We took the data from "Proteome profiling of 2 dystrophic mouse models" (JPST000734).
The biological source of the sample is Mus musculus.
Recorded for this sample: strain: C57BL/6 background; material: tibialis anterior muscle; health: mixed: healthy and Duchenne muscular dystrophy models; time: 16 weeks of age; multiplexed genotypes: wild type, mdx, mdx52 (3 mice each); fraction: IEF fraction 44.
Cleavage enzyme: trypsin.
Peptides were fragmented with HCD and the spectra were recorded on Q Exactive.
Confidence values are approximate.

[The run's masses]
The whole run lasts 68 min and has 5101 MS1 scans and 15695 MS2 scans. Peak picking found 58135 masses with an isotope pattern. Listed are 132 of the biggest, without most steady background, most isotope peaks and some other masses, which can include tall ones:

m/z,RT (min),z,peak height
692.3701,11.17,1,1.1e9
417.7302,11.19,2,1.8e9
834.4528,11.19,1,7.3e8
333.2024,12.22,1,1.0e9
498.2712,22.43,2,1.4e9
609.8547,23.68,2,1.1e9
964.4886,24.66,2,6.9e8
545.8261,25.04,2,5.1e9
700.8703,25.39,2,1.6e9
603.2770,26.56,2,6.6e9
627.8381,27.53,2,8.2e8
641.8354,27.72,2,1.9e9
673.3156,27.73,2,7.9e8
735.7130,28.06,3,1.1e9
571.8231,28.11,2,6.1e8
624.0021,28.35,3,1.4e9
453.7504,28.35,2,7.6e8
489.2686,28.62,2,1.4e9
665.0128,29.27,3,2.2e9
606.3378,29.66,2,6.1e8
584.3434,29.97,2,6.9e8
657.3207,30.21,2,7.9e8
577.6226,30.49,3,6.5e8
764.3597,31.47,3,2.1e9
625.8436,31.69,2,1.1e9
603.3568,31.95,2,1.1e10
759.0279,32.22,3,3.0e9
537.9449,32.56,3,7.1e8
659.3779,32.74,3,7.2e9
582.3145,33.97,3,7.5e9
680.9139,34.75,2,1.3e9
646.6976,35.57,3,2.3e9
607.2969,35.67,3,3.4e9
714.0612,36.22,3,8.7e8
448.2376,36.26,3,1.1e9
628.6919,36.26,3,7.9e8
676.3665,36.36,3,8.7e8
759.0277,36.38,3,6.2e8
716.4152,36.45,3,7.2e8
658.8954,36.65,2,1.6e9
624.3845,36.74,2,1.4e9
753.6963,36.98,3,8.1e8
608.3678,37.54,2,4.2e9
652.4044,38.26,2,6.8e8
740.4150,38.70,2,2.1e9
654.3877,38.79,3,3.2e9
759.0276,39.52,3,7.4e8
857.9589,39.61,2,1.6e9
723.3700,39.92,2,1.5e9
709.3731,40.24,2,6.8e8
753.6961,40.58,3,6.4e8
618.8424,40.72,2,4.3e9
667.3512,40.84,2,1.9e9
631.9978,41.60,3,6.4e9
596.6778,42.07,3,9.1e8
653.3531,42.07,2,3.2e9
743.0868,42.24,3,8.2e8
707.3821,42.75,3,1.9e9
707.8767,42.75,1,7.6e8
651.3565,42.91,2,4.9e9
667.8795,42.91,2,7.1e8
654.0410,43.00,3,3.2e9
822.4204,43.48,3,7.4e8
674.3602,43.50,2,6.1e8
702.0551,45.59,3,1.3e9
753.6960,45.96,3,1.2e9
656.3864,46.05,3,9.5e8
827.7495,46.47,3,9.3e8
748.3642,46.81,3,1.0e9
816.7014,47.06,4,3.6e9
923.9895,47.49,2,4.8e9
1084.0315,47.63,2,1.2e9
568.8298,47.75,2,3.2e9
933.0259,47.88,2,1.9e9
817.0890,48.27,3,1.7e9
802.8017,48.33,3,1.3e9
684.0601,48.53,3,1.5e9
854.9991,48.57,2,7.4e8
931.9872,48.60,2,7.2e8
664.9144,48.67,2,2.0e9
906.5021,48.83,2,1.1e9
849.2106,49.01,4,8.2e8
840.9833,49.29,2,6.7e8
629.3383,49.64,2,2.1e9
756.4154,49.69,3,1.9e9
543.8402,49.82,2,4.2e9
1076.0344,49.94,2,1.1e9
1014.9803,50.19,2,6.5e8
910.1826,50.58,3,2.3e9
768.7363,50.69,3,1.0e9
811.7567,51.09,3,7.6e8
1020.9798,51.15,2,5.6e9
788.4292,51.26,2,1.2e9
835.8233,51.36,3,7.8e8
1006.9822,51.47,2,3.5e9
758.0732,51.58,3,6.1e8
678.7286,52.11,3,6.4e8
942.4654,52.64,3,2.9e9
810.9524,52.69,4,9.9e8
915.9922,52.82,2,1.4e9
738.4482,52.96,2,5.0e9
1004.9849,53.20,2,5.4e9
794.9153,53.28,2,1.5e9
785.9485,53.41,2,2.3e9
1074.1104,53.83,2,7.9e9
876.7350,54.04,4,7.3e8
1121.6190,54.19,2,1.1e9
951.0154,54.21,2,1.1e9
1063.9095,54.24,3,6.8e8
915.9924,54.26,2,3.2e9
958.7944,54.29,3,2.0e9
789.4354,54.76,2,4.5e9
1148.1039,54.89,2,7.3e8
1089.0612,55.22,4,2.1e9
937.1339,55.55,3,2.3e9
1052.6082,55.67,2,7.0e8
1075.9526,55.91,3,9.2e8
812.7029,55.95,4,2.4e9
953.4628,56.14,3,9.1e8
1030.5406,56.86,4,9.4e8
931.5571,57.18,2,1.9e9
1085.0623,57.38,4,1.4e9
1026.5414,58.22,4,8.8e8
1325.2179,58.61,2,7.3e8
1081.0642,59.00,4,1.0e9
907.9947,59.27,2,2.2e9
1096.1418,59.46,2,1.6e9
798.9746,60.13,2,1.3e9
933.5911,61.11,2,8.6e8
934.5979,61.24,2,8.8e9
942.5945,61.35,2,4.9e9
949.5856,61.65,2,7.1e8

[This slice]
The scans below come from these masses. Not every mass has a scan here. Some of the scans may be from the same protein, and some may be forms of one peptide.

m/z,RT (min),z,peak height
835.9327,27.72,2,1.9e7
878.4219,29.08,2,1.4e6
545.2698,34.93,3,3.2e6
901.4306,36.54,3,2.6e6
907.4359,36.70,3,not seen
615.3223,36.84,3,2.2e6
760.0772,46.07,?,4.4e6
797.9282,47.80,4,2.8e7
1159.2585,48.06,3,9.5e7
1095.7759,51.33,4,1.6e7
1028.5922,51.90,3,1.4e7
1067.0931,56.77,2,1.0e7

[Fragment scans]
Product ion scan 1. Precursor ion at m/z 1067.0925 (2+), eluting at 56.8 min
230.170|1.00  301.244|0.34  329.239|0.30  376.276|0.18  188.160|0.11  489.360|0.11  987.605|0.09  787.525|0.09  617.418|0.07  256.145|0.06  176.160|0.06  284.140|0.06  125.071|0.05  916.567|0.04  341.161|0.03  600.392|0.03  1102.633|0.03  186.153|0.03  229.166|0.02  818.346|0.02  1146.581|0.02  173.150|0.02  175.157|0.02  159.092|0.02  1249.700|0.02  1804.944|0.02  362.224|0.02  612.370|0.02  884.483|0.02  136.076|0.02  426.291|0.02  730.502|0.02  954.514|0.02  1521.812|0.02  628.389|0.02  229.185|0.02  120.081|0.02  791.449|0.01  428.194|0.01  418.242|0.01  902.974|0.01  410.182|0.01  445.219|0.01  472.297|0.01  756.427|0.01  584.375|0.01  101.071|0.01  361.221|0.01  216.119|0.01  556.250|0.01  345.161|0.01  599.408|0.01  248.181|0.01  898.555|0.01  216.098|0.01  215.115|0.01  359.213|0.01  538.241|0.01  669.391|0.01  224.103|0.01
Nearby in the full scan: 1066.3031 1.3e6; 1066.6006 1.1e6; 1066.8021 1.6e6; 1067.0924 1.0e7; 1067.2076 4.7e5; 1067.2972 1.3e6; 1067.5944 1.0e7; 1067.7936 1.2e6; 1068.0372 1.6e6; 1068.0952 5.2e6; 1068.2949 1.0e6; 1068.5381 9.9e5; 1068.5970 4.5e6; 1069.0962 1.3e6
Best candidate: [TMT6plex]-VPWGSQFDAEGLQLK[TMT6plex] (0.99)
Annotation:
101.071	immonium Q
120.081	immonium F
159.092	immonium W
216.098	int(SQ)
230.170	cleaved tag
256.145	int(PW-28)
284.140	int(PW)
301.244	a1
329.239	b1
341.161	int(PWG)
376.276	y1
426.291	b2
428.194	int(PWGS)
489.360	y2
556.250	int(PWGSQ)
584.375	a3
599.408	y3-18
600.392	y3-17
612.370	b3
617.418	y3
669.391	b4
730.502	y4
756.427	b5
787.525	y5
884.483	b6
898.555	y6-18
902.974	y14^2
916.567	y6
987.605	y7
1102.633	y8
1146.581	b8
1249.700	y9
1521.812	y12
1804.944	y14

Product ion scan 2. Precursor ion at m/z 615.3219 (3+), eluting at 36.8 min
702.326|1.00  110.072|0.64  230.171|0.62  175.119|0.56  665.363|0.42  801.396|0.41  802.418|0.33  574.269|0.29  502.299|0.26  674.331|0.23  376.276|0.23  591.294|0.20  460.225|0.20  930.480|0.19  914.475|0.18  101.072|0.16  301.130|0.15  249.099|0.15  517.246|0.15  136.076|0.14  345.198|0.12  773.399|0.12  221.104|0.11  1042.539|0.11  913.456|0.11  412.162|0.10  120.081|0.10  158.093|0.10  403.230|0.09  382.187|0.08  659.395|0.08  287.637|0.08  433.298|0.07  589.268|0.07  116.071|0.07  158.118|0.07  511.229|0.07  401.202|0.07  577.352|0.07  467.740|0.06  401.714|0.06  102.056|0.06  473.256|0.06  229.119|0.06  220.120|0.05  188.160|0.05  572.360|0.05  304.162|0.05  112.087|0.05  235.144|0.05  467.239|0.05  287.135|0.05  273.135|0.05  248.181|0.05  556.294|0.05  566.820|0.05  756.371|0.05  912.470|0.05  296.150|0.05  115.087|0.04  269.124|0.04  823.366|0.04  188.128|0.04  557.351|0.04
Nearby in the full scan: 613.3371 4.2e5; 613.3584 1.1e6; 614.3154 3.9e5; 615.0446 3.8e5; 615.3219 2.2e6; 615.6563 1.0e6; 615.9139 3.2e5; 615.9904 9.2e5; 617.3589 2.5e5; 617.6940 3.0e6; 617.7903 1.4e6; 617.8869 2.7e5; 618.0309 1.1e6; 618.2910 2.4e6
Best candidate: [TMT6plex]-DN[Deamidated]GGQVIQHYVVER (0.99)
Annotation:
101.072	immonium Q
102.056	immonium E
110.072	immonium H
112.087	immonium R-17
136.076	immonium Y
158.093	y1-17
175.119	y1
229.119	int(VE)
230.171	cleaved tag
273.135	int(HY-28)
287.135	y2-17
301.130	int(HY)
304.162	y2
345.198	b1
401.714	y6^2
403.230	y3
460.225	b2
502.299	y4
517.246	b3
574.269	b4
665.363	y5
674.331	a5
702.326	b5
773.399	a6
801.396	b6
802.418	y6
912.470	y7-18
913.456	y7-17
914.475	b7
930.480	y7
1042.539	b8

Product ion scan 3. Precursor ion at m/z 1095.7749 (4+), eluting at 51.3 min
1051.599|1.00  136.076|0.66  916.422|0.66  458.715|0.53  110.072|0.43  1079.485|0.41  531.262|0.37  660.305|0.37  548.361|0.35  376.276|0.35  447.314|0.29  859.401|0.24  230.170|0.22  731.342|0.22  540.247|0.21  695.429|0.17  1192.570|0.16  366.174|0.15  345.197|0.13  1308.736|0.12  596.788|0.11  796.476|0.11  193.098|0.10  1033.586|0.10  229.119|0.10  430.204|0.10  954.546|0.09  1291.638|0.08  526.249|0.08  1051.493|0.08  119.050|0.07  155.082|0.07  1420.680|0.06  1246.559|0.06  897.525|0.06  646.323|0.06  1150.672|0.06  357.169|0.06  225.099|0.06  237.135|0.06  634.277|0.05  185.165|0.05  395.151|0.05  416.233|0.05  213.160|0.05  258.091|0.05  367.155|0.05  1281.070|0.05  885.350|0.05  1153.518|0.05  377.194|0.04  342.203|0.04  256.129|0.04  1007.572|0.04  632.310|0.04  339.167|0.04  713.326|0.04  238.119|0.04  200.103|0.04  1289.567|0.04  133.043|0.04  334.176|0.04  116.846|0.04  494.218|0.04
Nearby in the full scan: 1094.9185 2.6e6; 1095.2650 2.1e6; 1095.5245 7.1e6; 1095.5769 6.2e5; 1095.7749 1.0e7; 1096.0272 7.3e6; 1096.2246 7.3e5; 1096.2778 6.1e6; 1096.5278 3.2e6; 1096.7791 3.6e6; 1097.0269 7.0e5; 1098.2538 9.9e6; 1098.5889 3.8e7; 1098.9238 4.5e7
Best candidate: [TMT6plex]-DADEAQGYIVELC[Carbamidomethyl]GSDSHQWSPC[Carbamidomethyl]HVGTVPGTTFTAK[TMT6plex] selected as M+1 (0.90) or [TMT6plex]-DADEAQGYIVELC[Carbamidomethyl]GSDSHQ[Deamidated]WSPC[Carbamidomethyl]HVGTVPGTTFTAK[TMT6plex] (0.10)
Annotation for the first candidate:
110.072	immonium H
133.043	immonium C(cam)
136.076	immonium Y
155.082	int(PG)
185.165	int(IV-28)
200.103	int(AQ)
213.160	int(IV)
225.099	int(SH)
229.119	int(VE)
230.170	cleaved tag
237.135	int(HV)
238.119	int(PGT-18)
256.129	int(PGT)
258.091	int(PC[Carbamidomethyl])
334.176	int(GYI)
342.203	int(IVE)
345.197	b1
376.276	y1
395.151	int(PC[Carbamidomethyl]H)
416.233	b2
447.314	y2
494.218	int(PC[Carbamidomethyl]HV)
531.262	b3
548.361	y3
632.310	a4
660.305	b4
695.429	y4
713.326	b5-18
731.342	b5
796.476	y5
859.401	b6
897.525	y6
916.422	b7
954.546	y7
1033.586	y8-18
1051.493	a8
1051.599	y8
1079.485	b8
1150.672	y9
1192.570	b9
1281.070	b21-17^2
1289.567	b21^2
1291.638	b10
1308.736	y11
1420.680	b11

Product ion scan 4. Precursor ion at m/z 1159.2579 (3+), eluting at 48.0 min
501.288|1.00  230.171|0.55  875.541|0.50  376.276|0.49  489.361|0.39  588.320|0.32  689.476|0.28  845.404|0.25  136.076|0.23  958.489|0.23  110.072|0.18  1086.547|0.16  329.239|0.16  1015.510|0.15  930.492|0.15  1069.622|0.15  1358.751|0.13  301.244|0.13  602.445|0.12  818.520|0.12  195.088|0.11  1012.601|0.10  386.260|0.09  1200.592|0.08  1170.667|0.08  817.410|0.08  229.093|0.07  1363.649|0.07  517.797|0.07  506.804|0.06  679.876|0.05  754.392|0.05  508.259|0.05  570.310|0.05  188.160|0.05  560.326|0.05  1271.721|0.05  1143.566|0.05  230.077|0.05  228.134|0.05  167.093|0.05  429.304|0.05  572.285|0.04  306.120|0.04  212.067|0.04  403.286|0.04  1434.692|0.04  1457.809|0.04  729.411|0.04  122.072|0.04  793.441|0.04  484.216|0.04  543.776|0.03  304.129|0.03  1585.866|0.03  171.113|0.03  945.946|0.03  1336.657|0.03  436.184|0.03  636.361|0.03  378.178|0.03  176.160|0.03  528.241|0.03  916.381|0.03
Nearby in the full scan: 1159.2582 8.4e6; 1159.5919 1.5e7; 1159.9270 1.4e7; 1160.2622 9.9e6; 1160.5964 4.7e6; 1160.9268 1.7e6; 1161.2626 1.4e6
Best candidate: [TMT6plex]-VGDSPC[Carbamidomethyl]IGAGGYADNNLGAVSTTGHGESILK[TMT6plex] (0.99)
Annotation:
110.072	immonium H
136.076	immonium Y
167.093	int(GH-28)
171.113	int(IG)
195.088	int(GH)
228.134	int(NL)
229.093	int(NN)
230.077	int(DN)
230.171	cleaved tag
301.244	a1
329.239	b1
376.276	y1
386.260	b2
489.361	y2
501.288	b3
506.804	y7^2
560.326	a4
570.310	b4-18
588.320	b4
602.445	y3
636.361	y10^2
679.876	y11^2
689.476	y4
729.411	y12^2
793.441	y14^2
817.410	a6
818.520	y5
845.404	b6
875.541	y6
930.492	a7
958.489	b7
1012.601	y7
1015.510	b8
1069.622	y8
1086.547	b9
1143.566	b10
1170.667	y9
1200.592	b11
1271.721	y10
1358.751	y11
1363.649	b12
1434.692	b13
1457.809	y12
1585.866	y14

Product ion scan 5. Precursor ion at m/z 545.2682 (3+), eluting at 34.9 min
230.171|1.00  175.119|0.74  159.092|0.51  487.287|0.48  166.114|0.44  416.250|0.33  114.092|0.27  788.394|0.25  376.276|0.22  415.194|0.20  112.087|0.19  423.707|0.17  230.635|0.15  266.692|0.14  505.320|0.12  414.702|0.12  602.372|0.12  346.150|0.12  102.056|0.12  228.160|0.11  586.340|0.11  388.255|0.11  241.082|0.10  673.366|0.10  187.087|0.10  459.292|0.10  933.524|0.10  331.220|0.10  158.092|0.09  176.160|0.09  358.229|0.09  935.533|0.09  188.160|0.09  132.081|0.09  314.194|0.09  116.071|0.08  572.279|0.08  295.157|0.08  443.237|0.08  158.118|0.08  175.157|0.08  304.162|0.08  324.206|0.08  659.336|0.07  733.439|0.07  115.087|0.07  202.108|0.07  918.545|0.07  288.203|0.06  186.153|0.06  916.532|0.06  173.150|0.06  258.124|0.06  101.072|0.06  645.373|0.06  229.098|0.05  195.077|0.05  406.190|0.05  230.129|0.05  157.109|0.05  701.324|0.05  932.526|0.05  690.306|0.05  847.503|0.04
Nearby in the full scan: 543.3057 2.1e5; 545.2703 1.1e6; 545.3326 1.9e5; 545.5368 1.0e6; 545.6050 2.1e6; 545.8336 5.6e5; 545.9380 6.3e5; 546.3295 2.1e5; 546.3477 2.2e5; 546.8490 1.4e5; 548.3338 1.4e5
Best candidate: [TMT6plex]-WAWDQEEERR (0.99)
Annotation:
101.072	immonium Q
102.056	immonium E
112.087	immonium R-17
157.109	y1-18
158.092	y1-17
159.092	immonium W
166.114	y2^2
175.119	y1
230.129	int(AW-28)
230.171	cleaved tag
230.635	y3^2
258.124	int(AW)
295.157	y4^2
314.194	y2-17
331.220	y2
388.255	a1
414.702	y6-18^2
415.194	y6-17^2
416.250	b1
423.707	y6^2
443.237	y3-17
459.292	a2
487.287	b2
572.279	y4-17
645.373	a3
673.366	b3
701.324	y5-17
788.394	b4

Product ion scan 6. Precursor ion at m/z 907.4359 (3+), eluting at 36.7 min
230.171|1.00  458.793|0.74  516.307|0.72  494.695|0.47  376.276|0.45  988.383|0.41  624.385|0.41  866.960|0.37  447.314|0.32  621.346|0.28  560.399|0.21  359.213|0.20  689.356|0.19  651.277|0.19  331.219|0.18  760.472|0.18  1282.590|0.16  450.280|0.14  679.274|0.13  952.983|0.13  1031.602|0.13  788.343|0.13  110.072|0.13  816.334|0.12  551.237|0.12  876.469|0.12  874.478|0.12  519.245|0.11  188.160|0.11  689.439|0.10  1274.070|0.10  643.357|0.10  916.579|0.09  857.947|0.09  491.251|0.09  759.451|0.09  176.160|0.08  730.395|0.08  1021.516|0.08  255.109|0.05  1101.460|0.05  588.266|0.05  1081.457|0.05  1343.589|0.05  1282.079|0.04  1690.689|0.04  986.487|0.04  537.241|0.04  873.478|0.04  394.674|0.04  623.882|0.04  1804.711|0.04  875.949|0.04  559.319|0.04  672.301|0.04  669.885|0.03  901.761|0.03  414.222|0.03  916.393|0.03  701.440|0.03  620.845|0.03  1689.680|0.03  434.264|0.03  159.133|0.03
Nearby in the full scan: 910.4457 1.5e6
Best candidate: [TMT6plex]-EC[Carbamidomethyl]C[Carbamidomethyl]HGDLLEC[Carbamidomethyl]ADDRAELAK[TMT6plex] (0.99)
Annotation:
110.072	immonium H
230.171	cleaved tag
331.219	a1
359.213	b1
376.276	y1
447.314	y2
450.280	y6-17^2
458.793	y6^2
491.251	a2
494.695	b6^2
516.307	y7^2
519.245	b2
551.237	b7^2
560.399	y3
651.277	a3
672.301	b9^2
679.274	b3
689.356	y10^2
689.439	y4
760.472	y5
788.343	a4
816.334	b4
857.947	y13-18^2
866.960	y13^2
901.761	parent-17^3
916.579	y6
952.983	y15^2
988.383	b6
1021.516	y16^2
1031.602	y7
1101.460	b7
1343.589	b9
1689.680	b12
1690.689	b12+i
1804.711	b13

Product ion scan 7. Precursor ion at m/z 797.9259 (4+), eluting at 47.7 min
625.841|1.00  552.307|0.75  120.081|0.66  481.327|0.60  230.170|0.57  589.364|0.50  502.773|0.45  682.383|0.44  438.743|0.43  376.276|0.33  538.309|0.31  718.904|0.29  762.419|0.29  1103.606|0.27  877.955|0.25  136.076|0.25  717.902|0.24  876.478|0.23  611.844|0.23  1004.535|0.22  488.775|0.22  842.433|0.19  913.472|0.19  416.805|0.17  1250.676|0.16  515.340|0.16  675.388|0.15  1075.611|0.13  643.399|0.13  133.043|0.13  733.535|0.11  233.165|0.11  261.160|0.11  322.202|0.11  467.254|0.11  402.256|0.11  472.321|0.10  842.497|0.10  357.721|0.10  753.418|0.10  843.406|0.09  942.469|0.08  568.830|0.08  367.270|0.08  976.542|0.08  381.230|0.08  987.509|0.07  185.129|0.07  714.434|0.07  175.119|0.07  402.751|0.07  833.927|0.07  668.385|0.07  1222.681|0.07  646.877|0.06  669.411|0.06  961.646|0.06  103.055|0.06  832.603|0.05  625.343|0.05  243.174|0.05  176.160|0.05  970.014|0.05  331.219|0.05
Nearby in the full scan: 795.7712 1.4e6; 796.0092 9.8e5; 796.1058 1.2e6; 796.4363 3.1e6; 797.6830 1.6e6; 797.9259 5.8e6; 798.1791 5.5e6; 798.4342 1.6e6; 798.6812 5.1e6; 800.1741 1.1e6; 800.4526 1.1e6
Best candidate: [TMT6plex]-VRFEDGAVFLAAC[Carbamidomethyl]SSGDTDEVK[TMT6plex]K[TMT6plex] (0.99)
Annotation:
120.081	immonium F
133.043	immonium C(cam)
185.129	int(LA)
230.170	cleaved tag
233.165	int(FL-28)
243.174	b2^2
261.160	int(FL)
367.270	y2^2
376.276	y1
381.230	b4^2
416.805	y3^2
438.743	b5^2
467.254	b6^2
472.321	y4-18^2
481.327	y4^2
502.773	b7^2
552.307	b8^2
589.364	y6^2
625.841	b9^2
646.877	y7^2
675.388	y8^2
682.383	b10^2
717.902	b11^2
718.904	y9^2
733.535	y2
753.418	b12^2
762.419	y10^2
832.603	y3
833.927	y11-17^2
842.433	y11^2
876.478	b5
877.955	y12^2
913.472	y13^2
961.646	y4
970.014	y14^2
976.542	a7
987.509	b7-17
1004.535	b7
1075.611	a8
1103.606	b8
1222.681	a9
1250.676	b9

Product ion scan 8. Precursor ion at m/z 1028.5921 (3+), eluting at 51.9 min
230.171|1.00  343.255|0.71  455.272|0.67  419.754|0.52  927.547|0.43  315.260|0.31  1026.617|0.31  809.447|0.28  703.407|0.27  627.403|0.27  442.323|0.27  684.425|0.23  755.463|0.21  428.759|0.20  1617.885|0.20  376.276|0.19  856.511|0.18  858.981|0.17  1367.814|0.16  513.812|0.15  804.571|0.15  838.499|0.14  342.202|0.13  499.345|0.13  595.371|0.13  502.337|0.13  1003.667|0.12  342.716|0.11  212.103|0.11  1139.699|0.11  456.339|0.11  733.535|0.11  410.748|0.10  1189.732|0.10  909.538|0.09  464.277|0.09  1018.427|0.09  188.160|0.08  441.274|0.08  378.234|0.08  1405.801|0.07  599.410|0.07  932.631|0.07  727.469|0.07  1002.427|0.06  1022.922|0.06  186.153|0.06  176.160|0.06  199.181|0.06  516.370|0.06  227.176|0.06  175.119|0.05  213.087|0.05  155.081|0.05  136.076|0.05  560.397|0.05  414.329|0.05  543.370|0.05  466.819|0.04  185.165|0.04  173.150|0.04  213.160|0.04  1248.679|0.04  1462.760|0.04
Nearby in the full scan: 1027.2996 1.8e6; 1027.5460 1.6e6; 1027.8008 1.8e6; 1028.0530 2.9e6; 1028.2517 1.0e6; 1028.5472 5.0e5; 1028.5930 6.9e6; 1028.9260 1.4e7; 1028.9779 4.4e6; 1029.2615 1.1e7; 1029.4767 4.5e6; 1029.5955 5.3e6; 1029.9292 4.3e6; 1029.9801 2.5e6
Best candidate: [TMT6plex]-LVGQGATAVLLDVPDSEGEAQAK[TMT6plex]K[TMT6plex] (0.99)
Annotation:
185.165	int(VL-28)
199.181	int(LL-28)
213.087	int(PD)
213.160	int(VL)
227.176	int(LL)
230.171	cleaved tag
315.260	a1
342.202	int(LLD)
343.255	b1
376.276	y1
414.329	a2
441.274	int(VLLD)
442.323	b2
466.819	y4^2
499.345	b3
502.337	y5^2
595.371	y7^2
599.410	a4
627.403	b4
684.425	b5
703.407	y9^2
727.469	a6
733.535	y2
755.463	b6
804.571	y3
809.447	y11^2
838.499	b7-18
856.511	b7
858.981	y12^2
909.538	b8-18
927.547	b8
932.631	y4
1003.667	y5
1022.922	parent-17^3
1026.617	b9
1139.699	b10
1189.732	y7
1367.814	b12
1405.801	y9
1617.885	y11

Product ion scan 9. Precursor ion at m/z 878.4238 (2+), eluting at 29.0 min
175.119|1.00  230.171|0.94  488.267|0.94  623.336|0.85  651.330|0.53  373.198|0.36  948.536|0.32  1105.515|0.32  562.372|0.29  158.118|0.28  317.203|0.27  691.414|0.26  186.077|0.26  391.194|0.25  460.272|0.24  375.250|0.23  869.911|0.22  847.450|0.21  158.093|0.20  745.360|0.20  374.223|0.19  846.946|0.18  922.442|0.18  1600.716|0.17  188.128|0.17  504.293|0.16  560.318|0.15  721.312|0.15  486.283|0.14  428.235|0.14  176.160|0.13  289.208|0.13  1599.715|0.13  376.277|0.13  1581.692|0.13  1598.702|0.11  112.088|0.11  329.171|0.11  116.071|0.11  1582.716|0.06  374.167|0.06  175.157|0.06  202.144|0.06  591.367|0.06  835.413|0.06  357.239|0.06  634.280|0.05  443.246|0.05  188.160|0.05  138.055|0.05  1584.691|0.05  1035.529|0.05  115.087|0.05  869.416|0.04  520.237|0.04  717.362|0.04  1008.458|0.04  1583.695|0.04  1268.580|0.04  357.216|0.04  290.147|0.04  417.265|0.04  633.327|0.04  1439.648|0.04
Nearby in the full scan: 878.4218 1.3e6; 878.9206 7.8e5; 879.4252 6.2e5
Best candidate: [TMT6plex]-SGNYPSSLSNETDR (0.99)
Annotation:
112.088	immonium R-17
158.093	y1-17
175.119	y1
230.171	cleaved tag
289.208	a1
290.147	y2
317.203	b1
374.167	y3-17
374.223	b2
391.194	y3
460.272	a3
488.267	b3
520.237	y4
623.336	a4
633.327	b4-18
634.280	y5
651.330	b4
721.312	y6
835.413	b6
869.416	parent-18^2
869.911	parent-17^2
922.442	b7
1008.458	y9
1035.529	b8
1105.515	y10
1268.580	y11
1439.648	y13

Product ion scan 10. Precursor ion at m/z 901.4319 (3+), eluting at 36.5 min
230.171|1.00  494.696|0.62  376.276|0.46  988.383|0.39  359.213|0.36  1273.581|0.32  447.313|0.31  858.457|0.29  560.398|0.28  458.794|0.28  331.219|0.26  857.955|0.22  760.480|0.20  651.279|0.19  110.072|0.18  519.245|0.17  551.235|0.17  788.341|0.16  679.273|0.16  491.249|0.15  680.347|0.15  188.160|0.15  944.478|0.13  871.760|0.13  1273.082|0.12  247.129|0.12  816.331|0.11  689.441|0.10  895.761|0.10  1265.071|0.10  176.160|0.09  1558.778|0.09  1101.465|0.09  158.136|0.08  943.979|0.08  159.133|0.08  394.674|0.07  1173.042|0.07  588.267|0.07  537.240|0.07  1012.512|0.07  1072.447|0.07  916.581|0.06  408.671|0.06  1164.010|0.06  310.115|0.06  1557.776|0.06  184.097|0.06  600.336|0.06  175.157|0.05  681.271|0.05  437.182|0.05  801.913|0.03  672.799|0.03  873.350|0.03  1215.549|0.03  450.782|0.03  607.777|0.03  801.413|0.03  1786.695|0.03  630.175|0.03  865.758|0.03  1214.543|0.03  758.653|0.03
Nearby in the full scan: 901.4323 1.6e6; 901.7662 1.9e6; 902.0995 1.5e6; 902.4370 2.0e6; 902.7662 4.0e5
Best candidate: [TMT6plex]-EC[Carbamidomethyl]C[Carbamidomethyl]HGDLLEC[Carbamidomethyl]AD[Dehydrated]DRAELAK[TMT6plex] (0.45) or [TMT6plex]-EC[Carbamidomethyl]C[Carbamidomethyl]HGDLLEC[Carbamidomethyl]ADD[Dehydrated]RAELAK[TMT6plex] (0.45)
Annotation for the first candidate:
110.072	immonium H
230.171	cleaved tag
310.115	int(HGD)
331.219	a1
359.213	b1
376.276	y1
408.671	b4^2
437.182	b5^2
447.313	y2
458.794	y6^2
491.249	a2
494.696	b6^2
519.245	b2
551.235	b7^2
560.398	y3
600.336	y9^2
607.777	b8^2
651.279	a3
679.273	b3
680.347	y10^2
689.441	y4
760.480	y5
788.341	a4
801.413	y12^2
801.913	y12^2+i
816.331	b4
857.955	y13^2
858.457	y13^2+i
873.350	b5
895.761	parent-17^3
916.581	y6
943.979	y15^2
944.478	y15^2+i
988.383	b6
1012.512	y16^2
1101.465	b7
1164.010	b18^2
1214.543	b8
1215.549	b8+i
1786.695	b13

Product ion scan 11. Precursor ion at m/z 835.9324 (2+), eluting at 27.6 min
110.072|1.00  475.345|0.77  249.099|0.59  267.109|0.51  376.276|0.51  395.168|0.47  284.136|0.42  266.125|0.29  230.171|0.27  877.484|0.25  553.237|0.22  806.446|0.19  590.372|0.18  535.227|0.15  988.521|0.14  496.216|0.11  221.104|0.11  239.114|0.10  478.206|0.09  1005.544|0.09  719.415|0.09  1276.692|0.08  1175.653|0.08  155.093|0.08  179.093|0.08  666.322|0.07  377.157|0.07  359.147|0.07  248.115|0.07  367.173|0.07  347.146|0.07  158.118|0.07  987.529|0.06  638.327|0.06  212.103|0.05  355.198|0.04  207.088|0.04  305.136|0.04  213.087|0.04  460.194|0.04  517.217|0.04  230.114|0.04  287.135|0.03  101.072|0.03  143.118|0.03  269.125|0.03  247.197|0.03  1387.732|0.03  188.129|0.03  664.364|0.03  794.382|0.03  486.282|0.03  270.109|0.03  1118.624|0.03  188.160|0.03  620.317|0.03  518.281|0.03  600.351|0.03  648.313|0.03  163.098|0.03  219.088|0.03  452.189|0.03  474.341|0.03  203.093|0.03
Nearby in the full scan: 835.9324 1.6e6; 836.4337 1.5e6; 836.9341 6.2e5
Best candidate: [Acetyl]-SHQTGIQASEDVK[TMT6plex] (0.99)
Annotation:
101.072	immonium Q
110.072	immonium H
212.103	int(QT-18)
230.114	int(QT)
230.171	cleaved tag
239.114	a2
249.099	b2-18
266.125	int(HQ)
267.109	b2
269.125	int(QTG-18)
287.135	int(QTG)
367.173	a3
376.276	y1
377.157	b3-18
395.168	b3
475.345	y2
478.206	b4-18
496.216	b4
535.227	b5-18
553.237	b5
590.372	y3
638.327	a6
648.313	b6-18
666.322	b6
719.415	y4
794.382	b7
806.446	y5
877.484	y6
987.529	y7-18
988.521	y7-17
1005.544	y7
1118.624	y8
1175.653	y9
1276.692	y10
1387.732	y11-17

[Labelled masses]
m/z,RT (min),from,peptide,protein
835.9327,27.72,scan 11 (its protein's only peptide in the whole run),[Acetyl]-SHQTGIQASEDVK[TMT6plex],Twf1 (rests on one peptide)
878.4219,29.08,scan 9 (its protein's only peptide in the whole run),[TMT6plex]-SGNYPSSLSNETDR,Lancl2 (rests on one peptide)
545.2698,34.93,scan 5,[TMT6plex]-WAWDQEEERR,Lmo7
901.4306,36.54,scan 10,[TMT6plex]-EC[Carbamidomethyl]C[Carbamidomethyl]HGDLLEC[Carbamidomethyl]AD[Dehydrated]DRAELAK[TMT6plex] (site uncertain),Alb
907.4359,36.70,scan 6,[TMT6plex]-EC[Carbamidomethyl]C[Carbamidomethyl]HGDLLEC[Carbamidomethyl]ADDRAELAK[TMT6plex],Alb
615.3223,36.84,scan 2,[TMT6plex]-DN[Deamidated]GGQVIQHYVVER,Igfn1
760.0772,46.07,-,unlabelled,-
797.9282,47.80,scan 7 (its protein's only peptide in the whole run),[TMT6plex]-VRFEDGAVFLAAC[Carbamidomethyl]SSGDTDEVK[TMT6plex]K[TMT6plex],Ppp1r12b (rests on one peptide)
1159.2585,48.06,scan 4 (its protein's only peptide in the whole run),[TMT6plex]-VGDSPC[Carbamidomethyl]IGAGGYADNNLGAVSTTGHGESILK[TMT6plex],Asrgl1 (rests on one peptide)
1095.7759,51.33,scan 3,[TMT6plex]-DADEAQGYIVELC[Carbamidomethyl]GSDSHQWSPC[Carbamidomethyl]HVGTVPGTTFTAK[TMT6plex] selected as M+1,Igfn1
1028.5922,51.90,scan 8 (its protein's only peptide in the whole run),[TMT6plex]-LVGQGATAVLLDVPDSEGEAQAK[TMT6plex]K[TMT6plex],Hsd17b10 (rests on one peptide)
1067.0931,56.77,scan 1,[TMT6plex]-VPWGSQFDAEGLQLK[TMT6plex],Igfn1

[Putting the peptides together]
- Scans 1, 2 and 3: 3 peptides of Immunoglobulin-like and fibronectin type III domain-containing protein 1 (Igfn1, Q3KNY0). These scans cover residues 761-775, 2268-2281 and 2470-2505 of its 2849 residues.